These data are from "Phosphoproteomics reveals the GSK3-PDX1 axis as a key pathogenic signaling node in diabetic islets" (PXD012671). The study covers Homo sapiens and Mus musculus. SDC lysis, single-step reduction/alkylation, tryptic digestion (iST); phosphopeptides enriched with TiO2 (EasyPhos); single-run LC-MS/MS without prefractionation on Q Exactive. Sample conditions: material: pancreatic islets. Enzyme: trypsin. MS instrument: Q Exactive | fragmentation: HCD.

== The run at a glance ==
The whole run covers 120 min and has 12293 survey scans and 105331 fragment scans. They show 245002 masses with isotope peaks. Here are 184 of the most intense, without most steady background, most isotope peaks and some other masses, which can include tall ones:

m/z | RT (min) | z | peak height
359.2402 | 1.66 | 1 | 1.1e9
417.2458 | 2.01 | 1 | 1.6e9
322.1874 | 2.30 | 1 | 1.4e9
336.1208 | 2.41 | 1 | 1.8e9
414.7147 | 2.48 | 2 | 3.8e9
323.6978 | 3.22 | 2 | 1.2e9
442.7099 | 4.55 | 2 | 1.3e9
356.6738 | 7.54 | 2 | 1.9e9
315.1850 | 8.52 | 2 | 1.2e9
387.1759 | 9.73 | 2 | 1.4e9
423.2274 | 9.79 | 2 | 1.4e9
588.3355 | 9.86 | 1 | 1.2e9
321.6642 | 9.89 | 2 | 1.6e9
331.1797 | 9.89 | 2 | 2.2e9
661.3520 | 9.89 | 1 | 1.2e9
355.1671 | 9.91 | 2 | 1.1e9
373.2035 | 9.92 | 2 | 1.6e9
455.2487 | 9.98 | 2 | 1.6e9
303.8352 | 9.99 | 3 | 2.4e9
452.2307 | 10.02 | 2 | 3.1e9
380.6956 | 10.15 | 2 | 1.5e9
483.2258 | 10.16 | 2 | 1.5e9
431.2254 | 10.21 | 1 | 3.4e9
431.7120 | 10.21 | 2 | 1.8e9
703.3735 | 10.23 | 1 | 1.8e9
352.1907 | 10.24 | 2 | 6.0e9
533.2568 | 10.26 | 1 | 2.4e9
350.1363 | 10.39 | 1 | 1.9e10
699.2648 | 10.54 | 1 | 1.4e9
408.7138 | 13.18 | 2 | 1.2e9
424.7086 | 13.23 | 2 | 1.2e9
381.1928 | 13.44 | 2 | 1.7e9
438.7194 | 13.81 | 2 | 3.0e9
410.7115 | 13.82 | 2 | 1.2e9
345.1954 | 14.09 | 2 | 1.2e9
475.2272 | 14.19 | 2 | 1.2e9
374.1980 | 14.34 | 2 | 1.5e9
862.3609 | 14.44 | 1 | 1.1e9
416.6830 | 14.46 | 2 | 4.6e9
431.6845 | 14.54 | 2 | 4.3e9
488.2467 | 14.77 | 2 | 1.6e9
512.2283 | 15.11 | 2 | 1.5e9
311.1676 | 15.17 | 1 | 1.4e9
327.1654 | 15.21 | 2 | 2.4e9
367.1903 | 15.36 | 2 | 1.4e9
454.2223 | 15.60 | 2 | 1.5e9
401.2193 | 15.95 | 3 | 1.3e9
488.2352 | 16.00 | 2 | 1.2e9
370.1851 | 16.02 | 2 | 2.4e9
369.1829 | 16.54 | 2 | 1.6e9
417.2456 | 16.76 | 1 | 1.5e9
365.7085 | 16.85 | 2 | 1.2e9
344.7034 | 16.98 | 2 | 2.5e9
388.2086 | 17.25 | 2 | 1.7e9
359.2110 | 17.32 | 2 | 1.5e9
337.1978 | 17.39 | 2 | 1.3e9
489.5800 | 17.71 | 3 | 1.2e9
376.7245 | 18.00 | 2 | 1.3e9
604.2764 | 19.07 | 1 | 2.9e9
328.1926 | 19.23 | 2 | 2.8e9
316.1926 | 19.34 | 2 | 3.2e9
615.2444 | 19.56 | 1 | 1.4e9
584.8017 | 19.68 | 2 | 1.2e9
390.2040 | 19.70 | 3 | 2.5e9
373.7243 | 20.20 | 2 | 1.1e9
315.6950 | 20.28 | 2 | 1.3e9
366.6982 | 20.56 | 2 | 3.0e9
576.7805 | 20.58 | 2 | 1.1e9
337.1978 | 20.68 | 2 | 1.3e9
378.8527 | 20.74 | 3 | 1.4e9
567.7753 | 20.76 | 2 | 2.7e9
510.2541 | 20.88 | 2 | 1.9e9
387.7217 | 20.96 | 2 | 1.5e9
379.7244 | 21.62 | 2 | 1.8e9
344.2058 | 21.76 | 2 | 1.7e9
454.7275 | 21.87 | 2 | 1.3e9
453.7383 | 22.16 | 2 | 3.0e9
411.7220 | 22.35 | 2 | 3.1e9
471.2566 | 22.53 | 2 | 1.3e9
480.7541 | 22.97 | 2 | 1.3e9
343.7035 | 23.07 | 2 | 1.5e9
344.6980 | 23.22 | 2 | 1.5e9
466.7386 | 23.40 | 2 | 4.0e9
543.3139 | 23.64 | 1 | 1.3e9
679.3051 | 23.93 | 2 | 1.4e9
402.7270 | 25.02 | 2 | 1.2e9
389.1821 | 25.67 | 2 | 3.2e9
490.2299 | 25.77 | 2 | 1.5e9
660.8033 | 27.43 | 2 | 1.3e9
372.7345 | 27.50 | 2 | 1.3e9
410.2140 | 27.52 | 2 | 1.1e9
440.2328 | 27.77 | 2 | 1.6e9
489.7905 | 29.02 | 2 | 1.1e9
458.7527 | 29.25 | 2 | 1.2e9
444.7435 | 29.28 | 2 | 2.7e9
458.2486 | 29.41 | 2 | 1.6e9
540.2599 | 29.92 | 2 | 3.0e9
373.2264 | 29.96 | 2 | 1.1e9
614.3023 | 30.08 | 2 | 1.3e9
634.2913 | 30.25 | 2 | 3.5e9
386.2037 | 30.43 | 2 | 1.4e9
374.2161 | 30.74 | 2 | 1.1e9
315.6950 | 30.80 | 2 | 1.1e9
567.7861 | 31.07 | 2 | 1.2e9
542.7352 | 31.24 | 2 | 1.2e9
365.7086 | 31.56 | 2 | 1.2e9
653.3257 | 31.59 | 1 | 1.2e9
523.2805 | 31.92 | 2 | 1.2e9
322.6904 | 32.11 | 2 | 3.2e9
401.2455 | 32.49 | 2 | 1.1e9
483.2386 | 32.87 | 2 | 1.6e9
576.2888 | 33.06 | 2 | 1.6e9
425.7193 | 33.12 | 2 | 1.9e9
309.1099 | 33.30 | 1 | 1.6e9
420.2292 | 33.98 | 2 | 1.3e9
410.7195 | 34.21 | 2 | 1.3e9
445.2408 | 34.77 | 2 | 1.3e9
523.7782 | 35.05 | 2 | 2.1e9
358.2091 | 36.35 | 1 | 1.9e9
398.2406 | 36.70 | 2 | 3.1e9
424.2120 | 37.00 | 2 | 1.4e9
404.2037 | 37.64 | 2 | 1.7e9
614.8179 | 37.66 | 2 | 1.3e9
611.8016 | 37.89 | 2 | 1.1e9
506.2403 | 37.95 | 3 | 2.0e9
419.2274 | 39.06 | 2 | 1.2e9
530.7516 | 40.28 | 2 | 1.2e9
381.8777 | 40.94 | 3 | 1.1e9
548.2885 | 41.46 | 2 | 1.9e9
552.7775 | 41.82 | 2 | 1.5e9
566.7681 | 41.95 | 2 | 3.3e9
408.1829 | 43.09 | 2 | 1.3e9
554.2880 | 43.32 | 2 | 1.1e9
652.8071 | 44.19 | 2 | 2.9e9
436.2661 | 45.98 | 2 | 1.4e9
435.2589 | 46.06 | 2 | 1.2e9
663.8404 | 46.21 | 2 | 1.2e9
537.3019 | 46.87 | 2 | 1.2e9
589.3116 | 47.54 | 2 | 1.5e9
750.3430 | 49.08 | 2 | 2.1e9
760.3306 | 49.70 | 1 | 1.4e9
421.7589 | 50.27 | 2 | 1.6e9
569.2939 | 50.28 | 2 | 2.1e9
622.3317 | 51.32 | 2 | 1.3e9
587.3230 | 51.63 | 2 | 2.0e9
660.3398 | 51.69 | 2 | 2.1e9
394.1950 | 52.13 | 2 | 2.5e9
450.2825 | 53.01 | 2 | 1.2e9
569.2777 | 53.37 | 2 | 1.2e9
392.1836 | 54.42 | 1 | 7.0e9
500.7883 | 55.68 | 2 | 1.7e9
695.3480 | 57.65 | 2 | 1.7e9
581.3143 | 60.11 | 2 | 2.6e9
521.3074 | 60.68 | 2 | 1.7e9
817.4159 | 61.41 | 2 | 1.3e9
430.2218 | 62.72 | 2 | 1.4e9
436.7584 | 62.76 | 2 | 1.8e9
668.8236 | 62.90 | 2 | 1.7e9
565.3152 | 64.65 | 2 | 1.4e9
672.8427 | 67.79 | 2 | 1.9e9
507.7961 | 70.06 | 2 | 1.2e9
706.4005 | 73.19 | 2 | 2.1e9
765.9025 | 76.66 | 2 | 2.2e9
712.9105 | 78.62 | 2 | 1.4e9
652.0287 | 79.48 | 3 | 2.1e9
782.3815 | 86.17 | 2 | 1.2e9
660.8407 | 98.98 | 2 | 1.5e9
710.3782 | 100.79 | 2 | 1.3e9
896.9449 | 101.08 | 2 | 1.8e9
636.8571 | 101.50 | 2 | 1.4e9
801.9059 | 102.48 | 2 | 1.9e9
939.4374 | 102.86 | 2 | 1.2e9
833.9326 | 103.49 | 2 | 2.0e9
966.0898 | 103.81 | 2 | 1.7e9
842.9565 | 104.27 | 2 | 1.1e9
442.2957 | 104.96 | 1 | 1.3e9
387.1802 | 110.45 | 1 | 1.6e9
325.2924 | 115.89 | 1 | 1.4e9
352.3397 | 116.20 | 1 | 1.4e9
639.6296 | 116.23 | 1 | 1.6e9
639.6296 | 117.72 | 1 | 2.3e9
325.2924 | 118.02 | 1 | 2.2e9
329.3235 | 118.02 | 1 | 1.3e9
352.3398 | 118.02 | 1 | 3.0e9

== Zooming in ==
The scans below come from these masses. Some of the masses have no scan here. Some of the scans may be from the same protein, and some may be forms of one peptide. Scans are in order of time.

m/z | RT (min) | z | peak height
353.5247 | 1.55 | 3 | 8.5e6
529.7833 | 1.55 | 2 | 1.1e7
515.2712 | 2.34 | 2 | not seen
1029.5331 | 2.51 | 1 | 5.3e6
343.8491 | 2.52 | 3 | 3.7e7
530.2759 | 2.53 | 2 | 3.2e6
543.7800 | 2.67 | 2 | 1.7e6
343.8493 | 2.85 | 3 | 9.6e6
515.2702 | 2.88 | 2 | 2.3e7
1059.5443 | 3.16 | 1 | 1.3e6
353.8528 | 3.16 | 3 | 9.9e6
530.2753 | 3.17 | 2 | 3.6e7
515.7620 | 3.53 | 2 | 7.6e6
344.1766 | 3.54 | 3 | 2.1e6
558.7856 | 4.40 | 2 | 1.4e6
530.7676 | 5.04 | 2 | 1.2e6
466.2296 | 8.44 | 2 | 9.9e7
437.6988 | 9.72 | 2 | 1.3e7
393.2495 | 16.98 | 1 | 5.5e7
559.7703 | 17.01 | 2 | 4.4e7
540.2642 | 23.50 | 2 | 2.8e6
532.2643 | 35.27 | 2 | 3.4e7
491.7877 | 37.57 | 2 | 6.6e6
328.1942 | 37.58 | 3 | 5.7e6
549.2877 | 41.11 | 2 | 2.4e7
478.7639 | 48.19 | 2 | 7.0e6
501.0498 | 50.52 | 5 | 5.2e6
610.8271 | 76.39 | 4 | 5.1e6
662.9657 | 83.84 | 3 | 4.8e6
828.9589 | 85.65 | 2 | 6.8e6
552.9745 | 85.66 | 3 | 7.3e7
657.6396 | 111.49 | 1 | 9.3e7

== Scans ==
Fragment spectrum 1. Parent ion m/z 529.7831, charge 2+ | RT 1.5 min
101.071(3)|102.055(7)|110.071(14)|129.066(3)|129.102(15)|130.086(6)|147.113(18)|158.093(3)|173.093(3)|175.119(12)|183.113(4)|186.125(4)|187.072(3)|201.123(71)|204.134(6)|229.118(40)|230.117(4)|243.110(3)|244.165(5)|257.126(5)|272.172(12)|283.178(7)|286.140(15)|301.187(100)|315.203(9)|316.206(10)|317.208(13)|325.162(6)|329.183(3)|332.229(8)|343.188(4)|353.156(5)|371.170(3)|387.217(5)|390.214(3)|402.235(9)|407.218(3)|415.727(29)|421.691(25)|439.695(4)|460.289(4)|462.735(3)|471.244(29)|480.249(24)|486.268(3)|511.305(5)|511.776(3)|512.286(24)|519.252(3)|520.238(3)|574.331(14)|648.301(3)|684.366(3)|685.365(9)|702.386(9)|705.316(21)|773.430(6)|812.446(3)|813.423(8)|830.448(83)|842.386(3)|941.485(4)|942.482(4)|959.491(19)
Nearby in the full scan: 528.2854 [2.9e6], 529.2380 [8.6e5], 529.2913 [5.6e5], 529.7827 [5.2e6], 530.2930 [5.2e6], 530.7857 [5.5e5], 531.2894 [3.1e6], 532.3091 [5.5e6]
Candidates, best first: {"VEGAQNQGKK": "98%"}
Annotation:
101.071 → imm. Q
102.055 → imm. E
129.066 → internal GA
129.102 → y1-H2O
130.086 → y1-NH3
147.113 → y1
186.125 → internal GK
187.072 → internal EG
201.123 → a2
229.118 → b2
243.110 → internal QN
257.126 → internal GAQ
286.140 → b3
315.203 → y3-NH3
332.229 → y3
343.188 → y6-NH3²⁺
371.170 → internal QNQ
387.217 → y7²⁺
407.218 → y8-NH3²⁺
415.727 → y8²⁺
460.289 → y4
471.244 → y9-H2O²⁺
480.249 → y9²⁺
574.331 → y5
685.365 → y6-NH3
702.386 → y6
773.430 → y7
813.423 → y8-NH3
830.448 → y8
941.485 → y9-H2O
942.482 → y9-H2O iso1
959.491 → y9

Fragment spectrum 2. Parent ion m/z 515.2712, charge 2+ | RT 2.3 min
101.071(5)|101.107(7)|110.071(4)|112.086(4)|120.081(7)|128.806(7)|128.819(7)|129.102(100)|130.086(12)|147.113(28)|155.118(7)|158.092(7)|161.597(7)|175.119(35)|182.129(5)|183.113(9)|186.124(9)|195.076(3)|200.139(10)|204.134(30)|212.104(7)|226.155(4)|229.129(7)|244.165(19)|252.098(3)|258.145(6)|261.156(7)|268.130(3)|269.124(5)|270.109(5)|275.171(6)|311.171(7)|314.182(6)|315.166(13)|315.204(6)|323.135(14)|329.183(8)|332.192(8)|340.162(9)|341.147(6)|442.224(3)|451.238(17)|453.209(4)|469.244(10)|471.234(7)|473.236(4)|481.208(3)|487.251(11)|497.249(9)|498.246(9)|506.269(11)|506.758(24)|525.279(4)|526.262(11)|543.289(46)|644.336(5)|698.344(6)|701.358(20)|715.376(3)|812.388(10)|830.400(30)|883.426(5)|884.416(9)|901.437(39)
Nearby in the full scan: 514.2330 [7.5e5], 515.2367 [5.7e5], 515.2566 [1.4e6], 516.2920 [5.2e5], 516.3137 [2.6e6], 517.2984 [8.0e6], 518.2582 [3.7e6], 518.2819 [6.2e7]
Candidates, best first: {"KAEGTPNQGK": "99%"}
Annotation:
101.071 → imm. Q
101.107 → a1
129.102 → y1-H2O
130.086 → y1-NH3
147.113 → y1
182.129 → b2-H2O
183.113 → b2-NH3
186.124 → y2-H2O
200.139 → b2
204.134 → y2
212.104 → internal PN
311.171 → b3-H2O
314.182 → y3-H2O
315.166 → y3-NH3
329.183 → b3
332.192 → y3
340.162 → internal PNQ
469.244 → b5-H2O
487.251 → b5
506.269 → precursor-H2O²⁺
506.758 → precursor-NH3²⁺
526.262 → y5-NH3
543.289 → y5
644.336 → y6
698.344 → b7
701.358 → y7
812.388 → y8-H2O
830.400 → y8
883.426 → b9
884.416 → y9-NH3
901.437 → y9

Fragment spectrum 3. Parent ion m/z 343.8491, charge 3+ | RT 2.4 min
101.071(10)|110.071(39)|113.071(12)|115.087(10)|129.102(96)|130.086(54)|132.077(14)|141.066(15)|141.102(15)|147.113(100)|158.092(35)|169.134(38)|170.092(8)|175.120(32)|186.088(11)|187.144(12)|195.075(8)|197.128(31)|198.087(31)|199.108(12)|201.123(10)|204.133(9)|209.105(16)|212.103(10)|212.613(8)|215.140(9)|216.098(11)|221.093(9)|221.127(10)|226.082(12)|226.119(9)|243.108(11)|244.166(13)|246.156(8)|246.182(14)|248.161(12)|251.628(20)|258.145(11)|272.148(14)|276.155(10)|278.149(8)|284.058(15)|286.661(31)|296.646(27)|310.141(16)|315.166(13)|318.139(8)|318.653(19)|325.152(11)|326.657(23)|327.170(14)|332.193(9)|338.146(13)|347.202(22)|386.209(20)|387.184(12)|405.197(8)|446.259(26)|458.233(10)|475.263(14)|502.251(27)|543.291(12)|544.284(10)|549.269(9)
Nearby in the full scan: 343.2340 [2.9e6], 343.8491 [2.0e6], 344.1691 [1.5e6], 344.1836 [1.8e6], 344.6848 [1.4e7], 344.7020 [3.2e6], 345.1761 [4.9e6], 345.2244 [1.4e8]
The same neutral mass as scan 2, at another charge and at about the same time. Shared peaks include that scan's y1, y2, y3 and y5.
Candidates, best first: {"KAEGTPNQGK": "98%"}
Annotation:
101.071 → imm. Q
129.102 → y1-H2O
130.086 → y1-NH3
147.113 → y1
204.133 → y2
272.148 → y5²⁺
315.166 → y3-NH3
332.193 → y3
386.209 → b4
405.197 → b8-NH3²⁺
543.291 → y5

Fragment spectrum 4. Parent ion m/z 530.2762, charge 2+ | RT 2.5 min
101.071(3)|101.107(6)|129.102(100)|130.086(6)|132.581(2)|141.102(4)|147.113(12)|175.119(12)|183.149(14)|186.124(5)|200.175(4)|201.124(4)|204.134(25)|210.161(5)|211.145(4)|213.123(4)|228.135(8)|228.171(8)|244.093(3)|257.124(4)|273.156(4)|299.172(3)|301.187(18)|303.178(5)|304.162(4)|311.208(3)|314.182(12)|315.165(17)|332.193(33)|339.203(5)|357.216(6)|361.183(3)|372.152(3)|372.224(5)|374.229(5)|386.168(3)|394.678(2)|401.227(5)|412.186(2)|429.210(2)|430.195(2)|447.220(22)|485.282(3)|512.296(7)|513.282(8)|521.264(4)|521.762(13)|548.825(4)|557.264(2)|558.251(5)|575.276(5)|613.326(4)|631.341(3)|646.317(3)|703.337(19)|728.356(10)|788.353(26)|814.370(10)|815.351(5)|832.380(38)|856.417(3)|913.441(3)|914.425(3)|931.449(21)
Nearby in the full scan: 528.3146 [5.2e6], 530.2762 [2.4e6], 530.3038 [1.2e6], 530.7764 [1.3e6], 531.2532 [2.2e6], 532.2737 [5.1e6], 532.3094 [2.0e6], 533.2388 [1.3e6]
Candidates, best first: {"KVEGAQN[+0.9840]QGK": "99%"}
Annotation:
101.071 → imm. Q
101.107 → a1
129.102 → y1-H2O
130.086 → y1-NH3
147.113 → y1
186.124 → y2-H2O
200.175 → a2
204.134 → y2
210.161 → b2-H2O
211.145 → b2-NH3
228.171 → b2
244.093 → internal QN[+0.9840]
257.124 → internal GAQ
314.182 → y3-H2O
315.165 → y3-NH3
332.193 → y3
339.203 → b3-H2O
357.216 → b3
372.152 → internal QN[+0.9840]Q
386.168 → internal EGAQ
429.210 → y4-H2O
430.195 → y4-NH3
447.220 → y4
521.264 → precursor-H2O²⁺
521.762 → precursor-NH3²⁺
558.251 → y5-NH3
575.276 → y5
613.326 → b6
646.317 → y6
703.337 → y7
728.356 → b7
814.370 → y8-H2O
815.351 → y8-NH3
832.380 → y8
856.417 → b8
913.441 → b9
914.425 → y9-NH3
931.449 → y9

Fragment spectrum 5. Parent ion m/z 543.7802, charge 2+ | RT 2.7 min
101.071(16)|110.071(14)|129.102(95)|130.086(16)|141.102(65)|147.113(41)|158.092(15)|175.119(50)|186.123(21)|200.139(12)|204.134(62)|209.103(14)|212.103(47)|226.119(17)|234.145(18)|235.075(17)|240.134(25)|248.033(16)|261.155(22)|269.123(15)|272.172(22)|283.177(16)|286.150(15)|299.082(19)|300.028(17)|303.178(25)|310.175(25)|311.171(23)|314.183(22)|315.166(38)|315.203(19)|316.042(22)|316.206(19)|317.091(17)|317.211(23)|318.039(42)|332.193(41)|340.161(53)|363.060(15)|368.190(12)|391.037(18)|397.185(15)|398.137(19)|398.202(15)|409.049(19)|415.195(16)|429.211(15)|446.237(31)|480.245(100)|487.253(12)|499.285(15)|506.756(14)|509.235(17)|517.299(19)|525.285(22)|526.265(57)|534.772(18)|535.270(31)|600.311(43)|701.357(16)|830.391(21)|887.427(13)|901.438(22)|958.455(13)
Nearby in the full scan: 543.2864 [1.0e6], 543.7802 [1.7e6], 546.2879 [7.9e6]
Candidates, best first: unidentified

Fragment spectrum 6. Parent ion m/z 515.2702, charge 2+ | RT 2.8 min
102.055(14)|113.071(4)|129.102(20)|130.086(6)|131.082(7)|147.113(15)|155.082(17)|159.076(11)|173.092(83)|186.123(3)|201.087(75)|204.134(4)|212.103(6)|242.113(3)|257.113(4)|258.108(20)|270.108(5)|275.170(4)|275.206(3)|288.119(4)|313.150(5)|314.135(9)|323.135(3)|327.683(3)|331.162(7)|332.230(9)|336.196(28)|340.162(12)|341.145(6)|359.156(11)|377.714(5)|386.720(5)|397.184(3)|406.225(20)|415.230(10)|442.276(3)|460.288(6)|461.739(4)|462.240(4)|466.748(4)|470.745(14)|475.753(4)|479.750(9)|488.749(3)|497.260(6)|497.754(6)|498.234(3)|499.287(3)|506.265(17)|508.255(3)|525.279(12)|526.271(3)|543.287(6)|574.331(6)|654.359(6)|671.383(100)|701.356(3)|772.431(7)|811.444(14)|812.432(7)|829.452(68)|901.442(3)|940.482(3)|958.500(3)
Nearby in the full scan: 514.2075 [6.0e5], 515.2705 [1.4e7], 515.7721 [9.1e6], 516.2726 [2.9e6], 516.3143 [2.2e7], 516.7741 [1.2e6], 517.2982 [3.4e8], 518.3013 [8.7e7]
Candidates, best first: {"AEGTPNQGKK": "99%"}
Annotation:
102.055 → imm. E
129.102 → y1-H2O
130.086 → y1-NH3
131.082 → internal GT-CO
147.113 → y1
159.076 → internal GT
173.092 → a2
186.123 → internal GK
201.087 → b2
212.103 → internal PN
258.108 → b3
270.108 → internal EGT-H2O
275.206 → y2
288.119 → internal EGT
313.150 → internal TPN
327.683 → y6-NH3²⁺
331.162 → a4
332.230 → y3
336.196 → y6²⁺
340.162 → internal PNQ
341.145 → b4-H2O
359.156 → b4
377.714 → y7-H2O²⁺
386.720 → y7²⁺
397.184 → internal PNQG
406.225 → y8-H2O²⁺
415.230 → y8²⁺
442.276 → y4-H2O
460.288 → y4
470.745 → y9-H2O²⁺
479.750 → y9²⁺
506.265 → precursor-H2O²⁺
525.279 → internal PNQGK
574.331 → y5
654.359 → y6-NH3
671.383 → y6
772.431 → y7
811.444 → y8-H2O
812.432 → y8-NH3
829.452 → y8
940.482 → y9-H2O
958.500 → y9

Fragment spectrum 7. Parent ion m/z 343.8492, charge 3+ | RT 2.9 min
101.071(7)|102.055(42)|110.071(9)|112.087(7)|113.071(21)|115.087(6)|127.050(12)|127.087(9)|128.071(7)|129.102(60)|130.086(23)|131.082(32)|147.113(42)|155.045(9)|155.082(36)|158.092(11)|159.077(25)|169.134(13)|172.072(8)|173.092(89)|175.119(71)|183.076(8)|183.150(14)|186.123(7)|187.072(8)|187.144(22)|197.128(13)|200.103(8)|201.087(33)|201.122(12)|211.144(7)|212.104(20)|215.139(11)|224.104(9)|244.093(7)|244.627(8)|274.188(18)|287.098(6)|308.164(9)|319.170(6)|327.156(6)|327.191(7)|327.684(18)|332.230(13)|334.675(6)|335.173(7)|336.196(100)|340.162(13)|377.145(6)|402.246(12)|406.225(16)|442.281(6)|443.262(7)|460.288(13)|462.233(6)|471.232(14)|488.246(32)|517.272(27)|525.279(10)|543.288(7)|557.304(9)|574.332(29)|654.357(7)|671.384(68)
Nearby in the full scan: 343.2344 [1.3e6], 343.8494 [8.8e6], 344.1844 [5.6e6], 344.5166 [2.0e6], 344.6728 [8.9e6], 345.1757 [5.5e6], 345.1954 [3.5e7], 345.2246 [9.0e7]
Same neutral mass as scan 6, in a different charge state and at about the same time. Recurring here: that scan's b2, y1, y3, y4, y5, y6 and y6²⁺.
Candidates, best first: {"AEGTPNQGKK": "99%"}
Annotation:
101.071 → imm. Q
102.055 → imm. E
129.102 → y1-H2O
130.086 → y1-NH3
131.082 → internal GT-CO
147.113 → y1
159.077 → internal GT
173.092 → a2
183.076 → b2-H2O
186.123 → internal GK
187.072 → internal EG
201.087 → b2
212.104 → internal PN
327.684 → y6-NH3²⁺
332.230 → y3
336.196 → y6²⁺
340.162 → internal PNQ
406.225 → y8-H2O²⁺
442.281 → y4-H2O
443.262 → y4-NH3
460.288 → y4
525.279 → internal PNQGK
557.304 → y5-NH3
574.332 → y5
654.357 → y6-NH3
671.384 → y6

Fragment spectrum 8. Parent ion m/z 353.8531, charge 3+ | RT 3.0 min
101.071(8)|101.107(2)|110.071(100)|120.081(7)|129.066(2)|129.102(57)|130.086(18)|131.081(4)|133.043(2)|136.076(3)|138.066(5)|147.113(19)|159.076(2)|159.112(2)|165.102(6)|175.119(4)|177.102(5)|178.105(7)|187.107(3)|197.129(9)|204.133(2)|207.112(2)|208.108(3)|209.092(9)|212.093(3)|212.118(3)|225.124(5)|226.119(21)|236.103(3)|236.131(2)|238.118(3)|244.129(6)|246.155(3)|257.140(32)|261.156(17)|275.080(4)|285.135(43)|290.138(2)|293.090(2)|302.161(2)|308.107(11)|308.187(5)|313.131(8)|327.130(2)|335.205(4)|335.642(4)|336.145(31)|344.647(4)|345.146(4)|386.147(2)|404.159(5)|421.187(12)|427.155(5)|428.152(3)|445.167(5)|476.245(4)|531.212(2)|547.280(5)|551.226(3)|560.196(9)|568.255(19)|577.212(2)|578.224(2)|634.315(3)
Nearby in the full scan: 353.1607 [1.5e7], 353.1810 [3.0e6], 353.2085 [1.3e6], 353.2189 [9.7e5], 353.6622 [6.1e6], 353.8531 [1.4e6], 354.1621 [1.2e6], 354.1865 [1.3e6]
Candidates, best first: {"KTEGTPNQGK": "60%", "another sequence or form": "40%"}
Annotation:
101.071 → imm. Q
101.107 → a1
129.102 → y1-H2O
130.086 → y1-NH3
147.113 → y1
187.107 → y2-NH3
204.133 → y2

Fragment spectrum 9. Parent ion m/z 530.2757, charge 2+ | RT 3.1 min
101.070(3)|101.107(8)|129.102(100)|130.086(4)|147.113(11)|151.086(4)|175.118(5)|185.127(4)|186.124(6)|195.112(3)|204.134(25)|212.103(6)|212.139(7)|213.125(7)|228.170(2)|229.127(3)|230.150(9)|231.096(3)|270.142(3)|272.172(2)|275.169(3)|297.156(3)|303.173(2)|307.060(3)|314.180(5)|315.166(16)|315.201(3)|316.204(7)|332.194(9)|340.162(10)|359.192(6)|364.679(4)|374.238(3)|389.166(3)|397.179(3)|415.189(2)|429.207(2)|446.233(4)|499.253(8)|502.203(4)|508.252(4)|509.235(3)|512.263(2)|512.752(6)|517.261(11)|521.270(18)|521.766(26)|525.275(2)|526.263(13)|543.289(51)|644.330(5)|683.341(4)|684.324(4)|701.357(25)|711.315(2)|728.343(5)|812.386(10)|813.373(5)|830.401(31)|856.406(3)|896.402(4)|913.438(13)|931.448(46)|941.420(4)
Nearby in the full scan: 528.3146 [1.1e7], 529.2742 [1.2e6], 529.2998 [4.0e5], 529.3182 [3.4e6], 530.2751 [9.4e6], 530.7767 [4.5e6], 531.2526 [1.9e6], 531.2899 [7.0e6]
Candidates, best first: {"KTEGTPNQGK": "99%"}
Annotation:
101.070 → imm. Q
101.107 → a1
129.102 → y1-H2O
130.086 → y1-NH3
147.113 → y1
186.124 → y2-H2O
204.134 → y2
212.103 → internal PN
212.139 → b2-H2O
213.125 → b2-NH3
230.150 → b2
231.096 → internal TE
314.180 → y3-H2O
315.166 → y3-NH3
332.194 → y3
340.162 → internal PNQ
359.192 → b3
364.679 → b7²⁺
389.166 → internal TEGT
429.207 → y4-NH3
446.233 → y4
499.253 → b5-H2O
517.261 → b5
521.270 → precursor-H2O²⁺
521.766 → precursor-NH3²⁺
526.263 → y5-NH3
543.289 → y5
644.330 → y6
683.341 → y7-H2O
684.324 → y7-NH3
701.357 → y7
812.386 → y8-H2O
813.373 → y8-NH3
830.401 → y8
896.402 → b9-NH3
913.438 → b9
931.448 → y9

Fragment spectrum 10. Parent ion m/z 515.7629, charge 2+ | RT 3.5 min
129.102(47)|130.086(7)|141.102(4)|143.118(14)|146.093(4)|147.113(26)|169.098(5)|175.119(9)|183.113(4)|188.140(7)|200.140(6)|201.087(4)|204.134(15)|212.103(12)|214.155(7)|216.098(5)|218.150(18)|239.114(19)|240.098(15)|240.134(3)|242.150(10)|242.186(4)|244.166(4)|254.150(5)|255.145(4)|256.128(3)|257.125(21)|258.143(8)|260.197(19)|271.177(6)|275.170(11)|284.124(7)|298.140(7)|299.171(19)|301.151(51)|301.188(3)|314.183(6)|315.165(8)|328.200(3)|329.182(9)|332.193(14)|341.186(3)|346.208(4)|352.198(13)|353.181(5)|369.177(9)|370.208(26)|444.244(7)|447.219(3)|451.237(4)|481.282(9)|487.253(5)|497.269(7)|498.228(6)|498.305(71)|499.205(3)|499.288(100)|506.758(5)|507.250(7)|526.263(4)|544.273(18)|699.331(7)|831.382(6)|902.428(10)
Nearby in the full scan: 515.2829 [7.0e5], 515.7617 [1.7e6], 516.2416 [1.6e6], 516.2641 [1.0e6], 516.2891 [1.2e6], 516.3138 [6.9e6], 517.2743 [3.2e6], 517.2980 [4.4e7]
Against scan 2, the neutral mass is about 0.98 Da heavier. Shared peaks include scan 2's b2, b3, b5, y1, y2 and y3. Moved by the same mass: scan 2's b7 to 699.331, y5 to 544.273, y8 to 831.382, y9 to 902.428.
Candidates, best first: {"KAEGTPN[+0.9840]QGK": "99%"}
Annotation:
129.102 → y1-H2O
130.086 → y1-NH3
147.113 → y1
183.113 → b2-NH3
200.140 → b2
204.134 → y2
256.128 → internal GTP
301.188 → a3
314.183 → y3-H2O
315.165 → y3-NH3
329.182 → b3
332.193 → y3
369.177 → b4-NH3
447.219 → y4
487.253 → b5
506.758 → precursor-H2O²⁺
507.250 → precursor-NH3²⁺
544.273 → y5
699.331 → b7
831.382 → y8
902.428 → y9

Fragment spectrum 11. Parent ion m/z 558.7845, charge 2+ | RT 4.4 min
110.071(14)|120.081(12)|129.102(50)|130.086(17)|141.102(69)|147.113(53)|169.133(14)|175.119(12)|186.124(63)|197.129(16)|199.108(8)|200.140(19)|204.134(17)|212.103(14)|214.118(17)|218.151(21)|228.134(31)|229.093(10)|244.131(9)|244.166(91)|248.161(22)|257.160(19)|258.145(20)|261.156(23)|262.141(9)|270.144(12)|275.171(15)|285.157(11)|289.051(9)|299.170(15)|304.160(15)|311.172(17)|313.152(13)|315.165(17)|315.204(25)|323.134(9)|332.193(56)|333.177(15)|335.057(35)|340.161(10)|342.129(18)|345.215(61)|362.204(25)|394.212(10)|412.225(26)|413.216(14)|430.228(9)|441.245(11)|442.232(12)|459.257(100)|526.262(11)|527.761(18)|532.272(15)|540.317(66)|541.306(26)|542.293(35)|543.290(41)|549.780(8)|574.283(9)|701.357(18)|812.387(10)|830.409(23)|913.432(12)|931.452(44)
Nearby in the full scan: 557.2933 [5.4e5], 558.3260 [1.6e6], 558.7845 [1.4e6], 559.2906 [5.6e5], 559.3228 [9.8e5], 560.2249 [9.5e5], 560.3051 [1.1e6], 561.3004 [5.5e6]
Compared with scan 9, the neutral mass is about 57.02 Da heavier. Shared peaks include scan 9's y1, y2, y3, y5, y7, y8 and y9. Moved by the same mass: scan 9's b5 to 574.283.
Candidates, best first: {"[+57.0215]-KTEGTPNQGK": "90%"}
Annotation:
129.102 → y1-H2O
130.086 → y1-NH3
147.113 → y1
186.124 → b1
204.134 → y2
270.144 → b2-NH3
313.152 → internal TPN
315.165 → y3-NH3
332.193 → y3
340.161 → internal PNQ
526.262 → y5-NH3
543.290 → y5
549.780 → precursor-H2O²⁺
574.283 → b5
701.357 → y7
812.387 → y8-H2O
830.409 → y8
913.432 → b8
931.452 → y9

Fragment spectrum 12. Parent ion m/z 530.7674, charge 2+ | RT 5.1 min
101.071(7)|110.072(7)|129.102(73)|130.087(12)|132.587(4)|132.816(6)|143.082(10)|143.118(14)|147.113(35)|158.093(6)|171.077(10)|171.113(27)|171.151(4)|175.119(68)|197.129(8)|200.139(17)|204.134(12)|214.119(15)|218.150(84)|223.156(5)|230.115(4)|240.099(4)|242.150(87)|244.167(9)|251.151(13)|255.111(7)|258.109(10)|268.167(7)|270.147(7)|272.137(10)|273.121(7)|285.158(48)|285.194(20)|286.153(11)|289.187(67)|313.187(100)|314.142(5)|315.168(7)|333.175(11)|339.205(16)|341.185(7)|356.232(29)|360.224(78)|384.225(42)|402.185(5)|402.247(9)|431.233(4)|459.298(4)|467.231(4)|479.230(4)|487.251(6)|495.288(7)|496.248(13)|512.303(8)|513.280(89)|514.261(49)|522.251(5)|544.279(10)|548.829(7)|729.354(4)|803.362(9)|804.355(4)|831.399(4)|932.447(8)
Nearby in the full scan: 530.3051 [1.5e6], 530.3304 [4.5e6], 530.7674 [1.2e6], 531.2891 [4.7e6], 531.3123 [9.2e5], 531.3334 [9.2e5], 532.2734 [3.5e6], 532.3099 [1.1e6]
Relative to scan 9, this peptide measures about 0.98 Da heavier. The peaks in common include scan 9's y1 and y2. Shifted by that mass: scan 9's y5 to 544.279, y8 to 831.399, y9 to 932.447.
Candidates, best first: {"KTEGTPN[+0.9840]QGK": "75%", "KTEGTPNQ[+0.9840]GK": "5%", "another sequence or form": "20%"}
The doubt is over which residue is modified.
Annotation (best match):
101.071 → imm. Q
129.102 → y1-H2O
130.087 → y1-NH3
147.113 → y1
204.134 → y2
315.168 → y3-NH3
341.185 → b3-H2O
522.251 → precursor-NH3²⁺
544.279 → y5
729.354 → b7
831.399 → y8
932.447 → y9

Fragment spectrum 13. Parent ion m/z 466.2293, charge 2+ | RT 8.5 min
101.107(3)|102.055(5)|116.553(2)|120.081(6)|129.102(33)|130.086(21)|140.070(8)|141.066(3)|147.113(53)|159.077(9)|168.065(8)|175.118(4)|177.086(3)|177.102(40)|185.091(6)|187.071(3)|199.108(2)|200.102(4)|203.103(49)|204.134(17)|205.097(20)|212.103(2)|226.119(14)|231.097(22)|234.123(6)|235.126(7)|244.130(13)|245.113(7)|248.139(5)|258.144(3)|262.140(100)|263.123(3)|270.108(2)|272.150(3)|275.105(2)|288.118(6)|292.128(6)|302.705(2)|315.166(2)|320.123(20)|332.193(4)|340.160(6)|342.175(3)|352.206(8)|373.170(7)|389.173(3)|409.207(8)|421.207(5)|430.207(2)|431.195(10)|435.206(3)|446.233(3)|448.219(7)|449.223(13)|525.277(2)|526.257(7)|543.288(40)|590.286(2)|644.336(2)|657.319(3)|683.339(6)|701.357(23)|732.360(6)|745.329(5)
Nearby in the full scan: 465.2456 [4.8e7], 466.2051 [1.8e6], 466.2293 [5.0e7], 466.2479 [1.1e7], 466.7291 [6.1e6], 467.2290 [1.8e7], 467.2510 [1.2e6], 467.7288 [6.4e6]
Against scan 9, this peptide measures about 128.09 Da lighter. Recurring here: scan 9's y1, y2, y3, y4, y5, y6 and y7. Moved by the same mass: that scan's b3 to 231.097 (b2 here).
Candidates, best first: {"TEGTPNQGK": "99%"}
Annotation:
101.107 → imm. K
102.055 → imm. E
129.102 → y1-H2O
130.086 → y1-NH3
147.113 → y1
203.103 → a2
204.134 → y2
231.097 → b2
270.108 → b3-H2O
272.150 → y5²⁺
288.118 → b3
315.166 → y3-NH3
332.193 → y3
340.160 → internal PNQ
342.175 → y7-H2O²⁺
446.233 → y4
526.257 → y5-NH3
543.288 → y5
644.336 → y6
701.357 → y7

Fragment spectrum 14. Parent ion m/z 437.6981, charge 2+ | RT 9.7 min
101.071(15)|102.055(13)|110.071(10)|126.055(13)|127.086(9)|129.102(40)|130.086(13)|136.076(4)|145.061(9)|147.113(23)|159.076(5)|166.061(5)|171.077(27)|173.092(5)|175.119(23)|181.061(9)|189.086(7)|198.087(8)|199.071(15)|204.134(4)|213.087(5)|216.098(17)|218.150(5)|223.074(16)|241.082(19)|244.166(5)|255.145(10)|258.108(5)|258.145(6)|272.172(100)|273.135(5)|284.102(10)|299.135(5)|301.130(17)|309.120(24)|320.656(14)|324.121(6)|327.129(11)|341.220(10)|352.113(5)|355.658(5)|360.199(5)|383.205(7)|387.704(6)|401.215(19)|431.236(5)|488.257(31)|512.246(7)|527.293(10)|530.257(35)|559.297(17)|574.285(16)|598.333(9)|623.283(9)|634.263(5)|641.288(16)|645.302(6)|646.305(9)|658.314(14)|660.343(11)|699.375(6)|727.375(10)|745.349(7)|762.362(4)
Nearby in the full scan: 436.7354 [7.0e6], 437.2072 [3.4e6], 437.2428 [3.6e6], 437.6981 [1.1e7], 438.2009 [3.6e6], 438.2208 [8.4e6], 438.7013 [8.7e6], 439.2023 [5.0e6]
Candidates, best first: {"ESQEEPR": "99%"}
Annotation:
101.071 → imm. Q
102.055 → a1
175.119 → y1
189.086 → a2
199.071 → b2-H2O
255.145 → y2-NH3
272.172 → y2
320.656 → y5-H2O²⁺
327.129 → b3-H2O
383.205 → y3-H2O
401.215 → y3
512.246 → y4-H2O
530.257 → y4
641.288 → y5-NH3
658.314 → y5
745.349 → y6

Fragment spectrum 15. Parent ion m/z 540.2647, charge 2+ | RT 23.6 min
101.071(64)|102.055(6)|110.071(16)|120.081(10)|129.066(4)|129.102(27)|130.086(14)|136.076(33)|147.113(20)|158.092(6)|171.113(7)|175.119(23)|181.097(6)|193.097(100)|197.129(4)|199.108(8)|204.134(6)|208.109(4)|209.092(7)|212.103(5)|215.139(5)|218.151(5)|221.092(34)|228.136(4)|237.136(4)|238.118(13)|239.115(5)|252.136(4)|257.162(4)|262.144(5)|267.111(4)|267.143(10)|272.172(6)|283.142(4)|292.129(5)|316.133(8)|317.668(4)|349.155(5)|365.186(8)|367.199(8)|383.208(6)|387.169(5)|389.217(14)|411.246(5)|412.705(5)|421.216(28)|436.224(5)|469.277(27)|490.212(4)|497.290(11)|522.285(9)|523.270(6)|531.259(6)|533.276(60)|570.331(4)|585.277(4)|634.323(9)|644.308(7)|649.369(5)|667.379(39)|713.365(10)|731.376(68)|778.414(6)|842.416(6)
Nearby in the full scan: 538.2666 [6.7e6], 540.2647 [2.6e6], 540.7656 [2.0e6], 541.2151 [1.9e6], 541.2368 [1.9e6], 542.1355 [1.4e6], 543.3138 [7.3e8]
Candidates, best first: {"GYQPTPAM[+15.9949]AK": "99%"}
Annotation:
101.071 → imm. Q
129.102 → y1-H2O
130.086 → y1-NH3
136.076 → imm. Y
147.113 → y1
171.113 → internal PT-CO
181.097 → internal PT-H2O
193.097 → a2
199.108 → internal PT
218.151 → y2
221.092 → b2
267.143 → y5²⁺
292.129 → internal YQ
316.133 → internal PAM[+15.9949]
317.668 → y6²⁺
349.155 → b3
365.186 → y3
367.199 → internal PTPA
387.169 → internal PAM[+15.9949]A
421.216 → y8-H2O²⁺
436.224 → y4
469.277 → y5-CH4SO
531.259 → precursor-H2O²⁺
533.276 → y5
634.323 → y6
644.308 → b6
667.379 → y7-CH4SO
713.365 → y7-H2O
731.376 → y7
842.416 → y8-NH3

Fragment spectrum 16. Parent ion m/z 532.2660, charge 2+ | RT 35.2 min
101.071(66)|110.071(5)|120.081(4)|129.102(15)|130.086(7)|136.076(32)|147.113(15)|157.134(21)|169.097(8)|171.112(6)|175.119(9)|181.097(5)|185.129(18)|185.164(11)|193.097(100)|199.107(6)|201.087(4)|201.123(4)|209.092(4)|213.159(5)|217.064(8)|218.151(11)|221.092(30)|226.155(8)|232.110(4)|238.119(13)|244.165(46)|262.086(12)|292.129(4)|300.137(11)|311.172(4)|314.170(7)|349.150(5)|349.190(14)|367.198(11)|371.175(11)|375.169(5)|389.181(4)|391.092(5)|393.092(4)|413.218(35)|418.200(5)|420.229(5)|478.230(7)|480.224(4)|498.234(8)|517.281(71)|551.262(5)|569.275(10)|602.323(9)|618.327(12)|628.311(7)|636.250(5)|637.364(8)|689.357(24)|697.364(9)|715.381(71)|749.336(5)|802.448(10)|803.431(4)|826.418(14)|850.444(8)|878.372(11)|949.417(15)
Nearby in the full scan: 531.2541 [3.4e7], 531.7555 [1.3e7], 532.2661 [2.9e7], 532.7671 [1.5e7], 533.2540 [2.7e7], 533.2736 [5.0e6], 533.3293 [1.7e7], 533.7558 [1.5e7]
Relative to scan 15, the neutral mass is about 16.00 Da lighter. The peaks in common include scan 15's b2, b3, y1 and y2. Shifted by that mass: scan 15's y3 to 349.190, y4 to 420.229, y5 to 517.281, y6 to 618.327, y7 to 715.381.
Candidates, best first: {"GYQPTPAMAK": "99%"}
Annotation:
101.071 → imm. Q
129.102 → y1-H2O
130.086 → y1-NH3
136.076 → imm. Y
147.113 → y1
169.097 → internal PA
171.112 → internal PT-CO
181.097 → internal PT-H2O
193.097 → a2
199.107 → internal PT
201.123 → y2-NH3
218.151 → y2
221.092 → b2
292.129 → internal YQ
300.137 → internal PAM
349.150 → b3
349.190 → y3
367.198 → internal PTPA
371.175 → internal PAMA
389.181 → internal YQP
413.218 → y8-H2O²⁺
420.229 → y4
498.234 → internal PTPAM
517.281 → y5
569.275 → internal PTPAMA
618.327 → y6
697.364 → y7-H2O
715.381 → y7
826.418 → y8-NH3

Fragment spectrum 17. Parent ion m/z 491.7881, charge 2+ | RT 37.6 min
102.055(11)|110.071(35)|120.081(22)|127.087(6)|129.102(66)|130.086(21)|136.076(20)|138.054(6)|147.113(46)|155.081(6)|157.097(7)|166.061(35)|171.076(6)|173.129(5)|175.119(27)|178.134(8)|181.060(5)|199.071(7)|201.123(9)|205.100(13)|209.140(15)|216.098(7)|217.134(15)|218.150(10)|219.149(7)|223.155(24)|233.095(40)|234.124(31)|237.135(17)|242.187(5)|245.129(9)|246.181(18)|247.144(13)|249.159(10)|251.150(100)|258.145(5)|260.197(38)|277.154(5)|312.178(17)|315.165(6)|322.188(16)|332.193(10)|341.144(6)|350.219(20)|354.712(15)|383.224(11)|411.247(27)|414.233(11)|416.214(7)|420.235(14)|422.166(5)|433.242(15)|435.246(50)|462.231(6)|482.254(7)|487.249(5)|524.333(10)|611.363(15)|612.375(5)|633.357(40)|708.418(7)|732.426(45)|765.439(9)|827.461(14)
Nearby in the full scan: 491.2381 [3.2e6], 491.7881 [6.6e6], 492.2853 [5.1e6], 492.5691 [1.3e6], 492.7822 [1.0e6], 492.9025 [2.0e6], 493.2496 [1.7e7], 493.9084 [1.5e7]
Candidates, best first: {"LHVSITNAK": "99%"}
Annotation:
110.071 → imm. H
129.102 → y1-H2O
130.086 → y1-NH3
147.113 → y1
201.123 → y2-NH3
209.140 → internal HV-CO
216.098 → internal TN
218.150 → y2
223.155 → a2
237.135 → internal HV
251.150 → b2
315.165 → y3-NH3
332.193 → y3
350.219 → b3
416.214 → y4-NH3
433.242 → y4
435.246 → y8²⁺
633.357 → y6
732.426 → y7

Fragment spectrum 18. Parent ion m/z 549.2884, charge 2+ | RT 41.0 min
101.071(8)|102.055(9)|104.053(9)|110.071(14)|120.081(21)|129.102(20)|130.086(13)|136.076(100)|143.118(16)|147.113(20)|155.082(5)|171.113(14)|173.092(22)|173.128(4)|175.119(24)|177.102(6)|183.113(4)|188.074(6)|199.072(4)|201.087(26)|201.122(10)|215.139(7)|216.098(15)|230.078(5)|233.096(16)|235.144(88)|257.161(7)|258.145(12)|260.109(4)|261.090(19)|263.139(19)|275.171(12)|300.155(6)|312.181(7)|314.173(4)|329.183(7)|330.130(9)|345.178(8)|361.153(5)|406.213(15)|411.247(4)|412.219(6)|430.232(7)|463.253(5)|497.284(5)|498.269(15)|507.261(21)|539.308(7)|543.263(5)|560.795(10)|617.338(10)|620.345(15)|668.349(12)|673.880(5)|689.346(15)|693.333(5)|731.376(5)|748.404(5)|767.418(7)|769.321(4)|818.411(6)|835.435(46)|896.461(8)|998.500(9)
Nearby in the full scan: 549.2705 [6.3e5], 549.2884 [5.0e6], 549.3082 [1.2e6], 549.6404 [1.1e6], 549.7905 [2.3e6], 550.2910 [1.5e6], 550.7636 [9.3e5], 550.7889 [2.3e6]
Candidates, best first: {"VYSQLTMQK": "99%"}
Annotation:
101.071 → imm. Q
104.053 → imm. M
129.102 → y1-H2O
130.086 → y1-NH3
136.076 → imm. Y
147.113 → y1
215.139 → internal LT
216.098 → internal SQ
233.096 → internal TM
235.144 → a2
257.161 → y2-H2O
258.145 → y2-NH3
260.109 → internal MQ
263.139 → b2
275.171 → y2
329.183 → internal SQL
361.153 → internal TMQ
406.213 → y3
430.232 → internal SQLT
507.261 → y4
620.345 → y5
731.376 → y6-NH3
748.404 → y6
818.411 → y7-NH3
835.435 → y7
998.500 → y8

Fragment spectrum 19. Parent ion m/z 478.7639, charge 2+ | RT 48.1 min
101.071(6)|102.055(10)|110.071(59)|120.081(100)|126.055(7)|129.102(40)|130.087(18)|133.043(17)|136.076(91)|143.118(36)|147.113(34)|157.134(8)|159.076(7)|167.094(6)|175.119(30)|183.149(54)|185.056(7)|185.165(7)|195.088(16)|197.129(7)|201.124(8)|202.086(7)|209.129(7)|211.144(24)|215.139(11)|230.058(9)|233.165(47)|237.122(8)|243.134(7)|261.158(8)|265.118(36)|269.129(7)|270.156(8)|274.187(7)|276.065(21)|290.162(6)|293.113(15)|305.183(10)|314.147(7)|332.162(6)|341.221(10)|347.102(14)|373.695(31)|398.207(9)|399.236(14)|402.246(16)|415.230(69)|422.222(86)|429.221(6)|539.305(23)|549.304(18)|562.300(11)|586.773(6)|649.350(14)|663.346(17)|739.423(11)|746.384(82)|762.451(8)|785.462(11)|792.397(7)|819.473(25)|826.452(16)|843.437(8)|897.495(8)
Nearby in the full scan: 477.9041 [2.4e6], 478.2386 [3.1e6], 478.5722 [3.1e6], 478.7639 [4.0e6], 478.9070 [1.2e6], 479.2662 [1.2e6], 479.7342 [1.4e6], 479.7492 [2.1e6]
Candidates, best first: {"LPPSFPGNK": "99%"}
Annotation:
120.081 → imm. F
129.102 → y1-H2O
130.087 → y1-NH3
147.113 → y1
183.149 → a2
211.144 → b2
261.158 → y2
332.162 → internal PSF
373.695 → y7²⁺
398.207 → y4-NH3
415.230 → y4
422.222 → y8²⁺
562.300 → y5
746.384 → y7
792.397 → b8-H2O
843.437 → y8

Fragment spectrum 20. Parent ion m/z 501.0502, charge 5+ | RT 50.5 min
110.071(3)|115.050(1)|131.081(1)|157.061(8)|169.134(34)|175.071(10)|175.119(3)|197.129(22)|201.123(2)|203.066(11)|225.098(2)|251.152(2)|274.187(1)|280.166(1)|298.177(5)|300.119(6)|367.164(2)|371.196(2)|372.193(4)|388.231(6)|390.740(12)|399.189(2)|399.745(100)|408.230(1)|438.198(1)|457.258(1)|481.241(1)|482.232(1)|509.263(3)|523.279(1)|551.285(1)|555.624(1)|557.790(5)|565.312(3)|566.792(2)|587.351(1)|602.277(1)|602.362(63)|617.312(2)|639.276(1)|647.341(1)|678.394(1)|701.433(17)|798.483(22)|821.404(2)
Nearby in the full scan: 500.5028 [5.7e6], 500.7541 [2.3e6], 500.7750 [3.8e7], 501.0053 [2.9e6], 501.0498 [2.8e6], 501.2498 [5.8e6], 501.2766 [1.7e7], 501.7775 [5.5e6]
Candidates, best first: {"HSPTSEPTPPGDALPPVSSPHTHR": "90%"}
Annotation:
110.071 → imm. H
175.119 → y1
225.098 → b2
372.193 → y10³⁺
509.263 → y9²⁺
523.279 → y15³⁺
555.624 → y16³⁺
557.790 → y10²⁺
602.277 → b12²⁺
639.276 → b6
647.341 → y5
821.404 → y7
Probably mixed in: SDPVTLNVR [z=2] - b2 203.066, y2 274.187, b3 300.119, y3 388.231, b4 399.189, y5 602.362, y6 701.433, y7 798.483

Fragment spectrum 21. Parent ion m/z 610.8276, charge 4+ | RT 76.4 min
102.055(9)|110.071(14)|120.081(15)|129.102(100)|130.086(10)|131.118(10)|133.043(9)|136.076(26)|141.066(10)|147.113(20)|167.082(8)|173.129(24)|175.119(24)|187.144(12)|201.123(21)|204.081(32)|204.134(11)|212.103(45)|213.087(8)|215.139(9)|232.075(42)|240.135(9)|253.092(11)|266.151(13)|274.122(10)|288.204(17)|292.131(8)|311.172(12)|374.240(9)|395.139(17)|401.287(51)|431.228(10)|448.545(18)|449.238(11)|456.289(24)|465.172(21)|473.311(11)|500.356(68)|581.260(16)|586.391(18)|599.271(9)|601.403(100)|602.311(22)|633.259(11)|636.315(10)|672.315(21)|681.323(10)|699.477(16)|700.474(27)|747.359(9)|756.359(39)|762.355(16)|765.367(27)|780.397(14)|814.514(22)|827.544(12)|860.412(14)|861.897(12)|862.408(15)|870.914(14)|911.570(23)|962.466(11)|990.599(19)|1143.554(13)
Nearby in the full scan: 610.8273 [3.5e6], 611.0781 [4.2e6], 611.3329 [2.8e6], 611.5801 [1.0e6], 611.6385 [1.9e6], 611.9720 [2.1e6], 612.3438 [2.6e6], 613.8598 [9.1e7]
Candidates, best first: {"EEKPN[+0.9840]GKIPDHDPAPNVTVLLR": "95%"}
Annotation:
102.055 → a1
110.071 → imm. H
173.129 → internal VT-CO
175.119 → y1
201.123 → internal VT
212.103 → internal PN
213.087 → internal PN[+0.9840]
253.092 → internal DH
266.151 → internal PAP
288.204 → y2
311.172 → internal PNV
401.287 → y3
449.238 → b8²⁺
456.289 → y8²⁺
465.172 → internal PDHD
500.356 → y4
581.260 → b5-H2O
599.271 → b5
601.403 → y5
672.315 → b12-H2O²⁺
681.323 → b12²⁺
700.474 → y6
756.359 → b14-H2O²⁺
765.367 → b14²⁺
814.514 → y7
862.408 → b16-NH3²⁺
870.914 → b16²⁺
911.570 → y8
962.466 → b18-NH3²⁺

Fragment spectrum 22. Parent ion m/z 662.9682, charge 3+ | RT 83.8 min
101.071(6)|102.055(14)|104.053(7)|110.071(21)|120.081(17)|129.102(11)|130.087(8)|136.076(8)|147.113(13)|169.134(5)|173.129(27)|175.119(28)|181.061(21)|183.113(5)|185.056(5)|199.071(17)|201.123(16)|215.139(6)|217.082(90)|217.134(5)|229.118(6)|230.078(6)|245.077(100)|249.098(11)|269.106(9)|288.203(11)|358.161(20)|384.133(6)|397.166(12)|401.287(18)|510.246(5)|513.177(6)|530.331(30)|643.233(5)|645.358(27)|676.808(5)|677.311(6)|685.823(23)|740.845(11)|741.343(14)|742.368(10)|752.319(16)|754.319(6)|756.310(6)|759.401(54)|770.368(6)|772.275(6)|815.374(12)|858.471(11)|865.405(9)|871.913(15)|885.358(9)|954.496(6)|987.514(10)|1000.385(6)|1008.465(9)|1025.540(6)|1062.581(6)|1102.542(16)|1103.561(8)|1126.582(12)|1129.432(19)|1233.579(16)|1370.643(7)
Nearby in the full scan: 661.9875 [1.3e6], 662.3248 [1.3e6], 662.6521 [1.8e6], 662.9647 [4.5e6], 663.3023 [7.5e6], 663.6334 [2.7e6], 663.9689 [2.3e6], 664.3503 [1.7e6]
Candidates, best first: {"DELMQHMDEVNDELIR": "99%"}
Annotation:
101.071 → imm. Q
102.055 → imm. E
104.053 → imm. M
110.071 → imm. H
175.119 → y1
201.123 → internal EV-CO
217.082 → a2
229.118 → internal EV
230.078 → internal ND
245.077 → b2
269.106 → internal HM
288.203 → y2
358.161 → b3
384.133 → internal HMD
397.166 → internal MQH
401.287 → y3
513.177 → internal HMDE
530.331 → y4
645.358 → y5
677.311 → y11-NH3²⁺
685.823 → y11²⁺
740.845 → y12-H2O²⁺
741.343 → y12-NH3²⁺
742.368 → y6-NH3
754.319 → b6
759.401 → y6
815.374 → y13²⁺
858.471 → y7
871.913 → y14²⁺
885.358 → b7
987.514 → y8
1000.385 → b8
1102.542 → y9
1129.432 → b9
1233.579 → y10
1370.643 → y11

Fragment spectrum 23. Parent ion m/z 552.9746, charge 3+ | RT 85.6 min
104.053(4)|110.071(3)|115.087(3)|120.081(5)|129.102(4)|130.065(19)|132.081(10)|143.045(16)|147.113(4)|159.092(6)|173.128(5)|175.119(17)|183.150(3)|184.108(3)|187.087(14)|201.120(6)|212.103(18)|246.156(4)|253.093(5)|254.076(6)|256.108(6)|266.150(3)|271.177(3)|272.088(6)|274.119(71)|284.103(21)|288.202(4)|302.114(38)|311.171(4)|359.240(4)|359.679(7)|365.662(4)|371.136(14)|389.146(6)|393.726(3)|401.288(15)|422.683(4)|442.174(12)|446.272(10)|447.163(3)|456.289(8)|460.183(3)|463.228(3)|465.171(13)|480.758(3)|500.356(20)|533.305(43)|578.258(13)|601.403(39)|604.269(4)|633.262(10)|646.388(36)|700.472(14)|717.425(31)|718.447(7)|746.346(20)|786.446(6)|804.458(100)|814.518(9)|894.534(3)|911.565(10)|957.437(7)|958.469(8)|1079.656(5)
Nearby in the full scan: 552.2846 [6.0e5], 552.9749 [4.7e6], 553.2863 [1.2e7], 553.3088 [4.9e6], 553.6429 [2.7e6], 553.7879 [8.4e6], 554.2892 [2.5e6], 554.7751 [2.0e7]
Compared with scan 21, the neutral mass is about 783.38 Da lighter. Shared peaks include scan 21's y2, y3, y4, y5, y6, y7, y8 and y8²⁺.
Candidates, best first: {"IPDHDPAPNVTVLLR": "99%"}
Annotation:
110.071 → imm. H
175.119 → y1
183.150 → a2
266.150 → internal PAP
271.177 → y2-NH3
288.202 → y2
311.171 → internal PNV
401.288 → y3
456.289 → y8²⁺
463.228 → b4
465.171 → internal PDHD
500.356 → y4
578.258 → b5
601.403 → y5
633.262 → internal PDHDPA
700.472 → y6
746.346 → b7
814.518 → y7
894.534 → y8-NH3
911.565 → y8
957.437 → b9
1079.656 → y10
Probably mixed in: DWSALSSLAR [z=2] - y2 246.156, b2 302.114, y3 359.240, b3 389.146, y4 446.272, b4 460.183, y5 533.305, y6 646.388, y7 717.425, y8 804.458

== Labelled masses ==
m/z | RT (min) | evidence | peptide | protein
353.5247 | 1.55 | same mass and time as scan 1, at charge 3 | VEGAQNQGKK | RRBP1
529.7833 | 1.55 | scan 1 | VEGAQNQGKK | RRBP1
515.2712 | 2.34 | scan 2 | KAEGTPNQGK | RRBP1
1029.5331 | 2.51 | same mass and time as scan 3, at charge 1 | KAEGTPNQGK | RRBP1
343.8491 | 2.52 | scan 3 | KAEGTPNQGK | RRBP1
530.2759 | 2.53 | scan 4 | KVEGAQN[+0.9840]QGK | RRBP1
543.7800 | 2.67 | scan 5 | unknown | -
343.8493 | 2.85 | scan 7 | AEGTPNQGKK | RRBP1
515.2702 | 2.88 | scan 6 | AEGTPNQGKK | RRBP1
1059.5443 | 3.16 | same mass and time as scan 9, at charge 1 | KTEGTPNQGK | RRBP1
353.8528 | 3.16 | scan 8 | KTEGTPNQGK (uncertain) | RRBP1, if the peptide is right
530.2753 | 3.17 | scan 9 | KTEGTPNQGK | RRBP1
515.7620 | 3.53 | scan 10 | KAEGTPN[+0.9840]QGK | RRBP1
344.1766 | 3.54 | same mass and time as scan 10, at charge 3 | KAEGTPN[+0.9840]QGK | RRBP1
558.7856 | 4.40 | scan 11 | [+57.0215]-KTEGTPNQGK | RRBP1
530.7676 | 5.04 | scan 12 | KTEGTPN[+0.9840]QGK (site uncertain) | RRBP1
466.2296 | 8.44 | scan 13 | TEGTPNQGK | RRBP1
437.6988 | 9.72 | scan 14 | ESQEEPR | EPS8L2
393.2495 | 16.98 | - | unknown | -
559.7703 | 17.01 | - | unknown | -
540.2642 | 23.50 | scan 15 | GYQPTPAM[+15.9949]AK | EPS8L2
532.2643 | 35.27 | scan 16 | GYQPTPAMAK | EPS8L2
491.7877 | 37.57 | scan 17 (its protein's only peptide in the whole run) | LHVSITNAK | PNPLA4 (rests on one peptide)
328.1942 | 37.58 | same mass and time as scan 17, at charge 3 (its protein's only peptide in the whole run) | LHVSITNAK | PNPLA4 (rests on one peptide)
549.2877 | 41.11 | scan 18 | VYSQLTMQK | EPS8L2
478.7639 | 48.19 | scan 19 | LPPSFPGNK | EPS8L2
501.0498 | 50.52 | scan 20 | HSPTSEPTPPGDALPPVSSPHTHR | EPS8L2
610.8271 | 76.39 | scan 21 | EEKPN[+0.9840]GKIPDHDPAPNVTVLLR | RRBP1
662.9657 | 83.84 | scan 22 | DELMQHMDEVNDELIR | EPS8L2
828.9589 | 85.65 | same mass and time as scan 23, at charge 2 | IPDHDPAPNVTVLLR | RRBP1
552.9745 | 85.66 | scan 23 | IPDHDPAPNVTVLLR | RRBP1
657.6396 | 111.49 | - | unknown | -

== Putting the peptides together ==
- Scans 1, 2, 3, 4, 6, 7, 9, 10, 11, 12, 13, 21 and 23: 8 peptides of Ribosome-binding protein 1 (RRBP1, Q9P2E9). These scans cover residues 76-97, 221-240 and 301-311 of its 1410 residues. Scan 8 may belong here too.
- Scans 14, 15, 16, 18, 19, 20 and 22: 6 peptides of Epidermal growth factor receptor kinase substrate 8-like protein 2 (EPS8L2, Q9H6S3). These scans cover residues 239-245, 462-495, 575-599 and 677-685 of its 715 residues.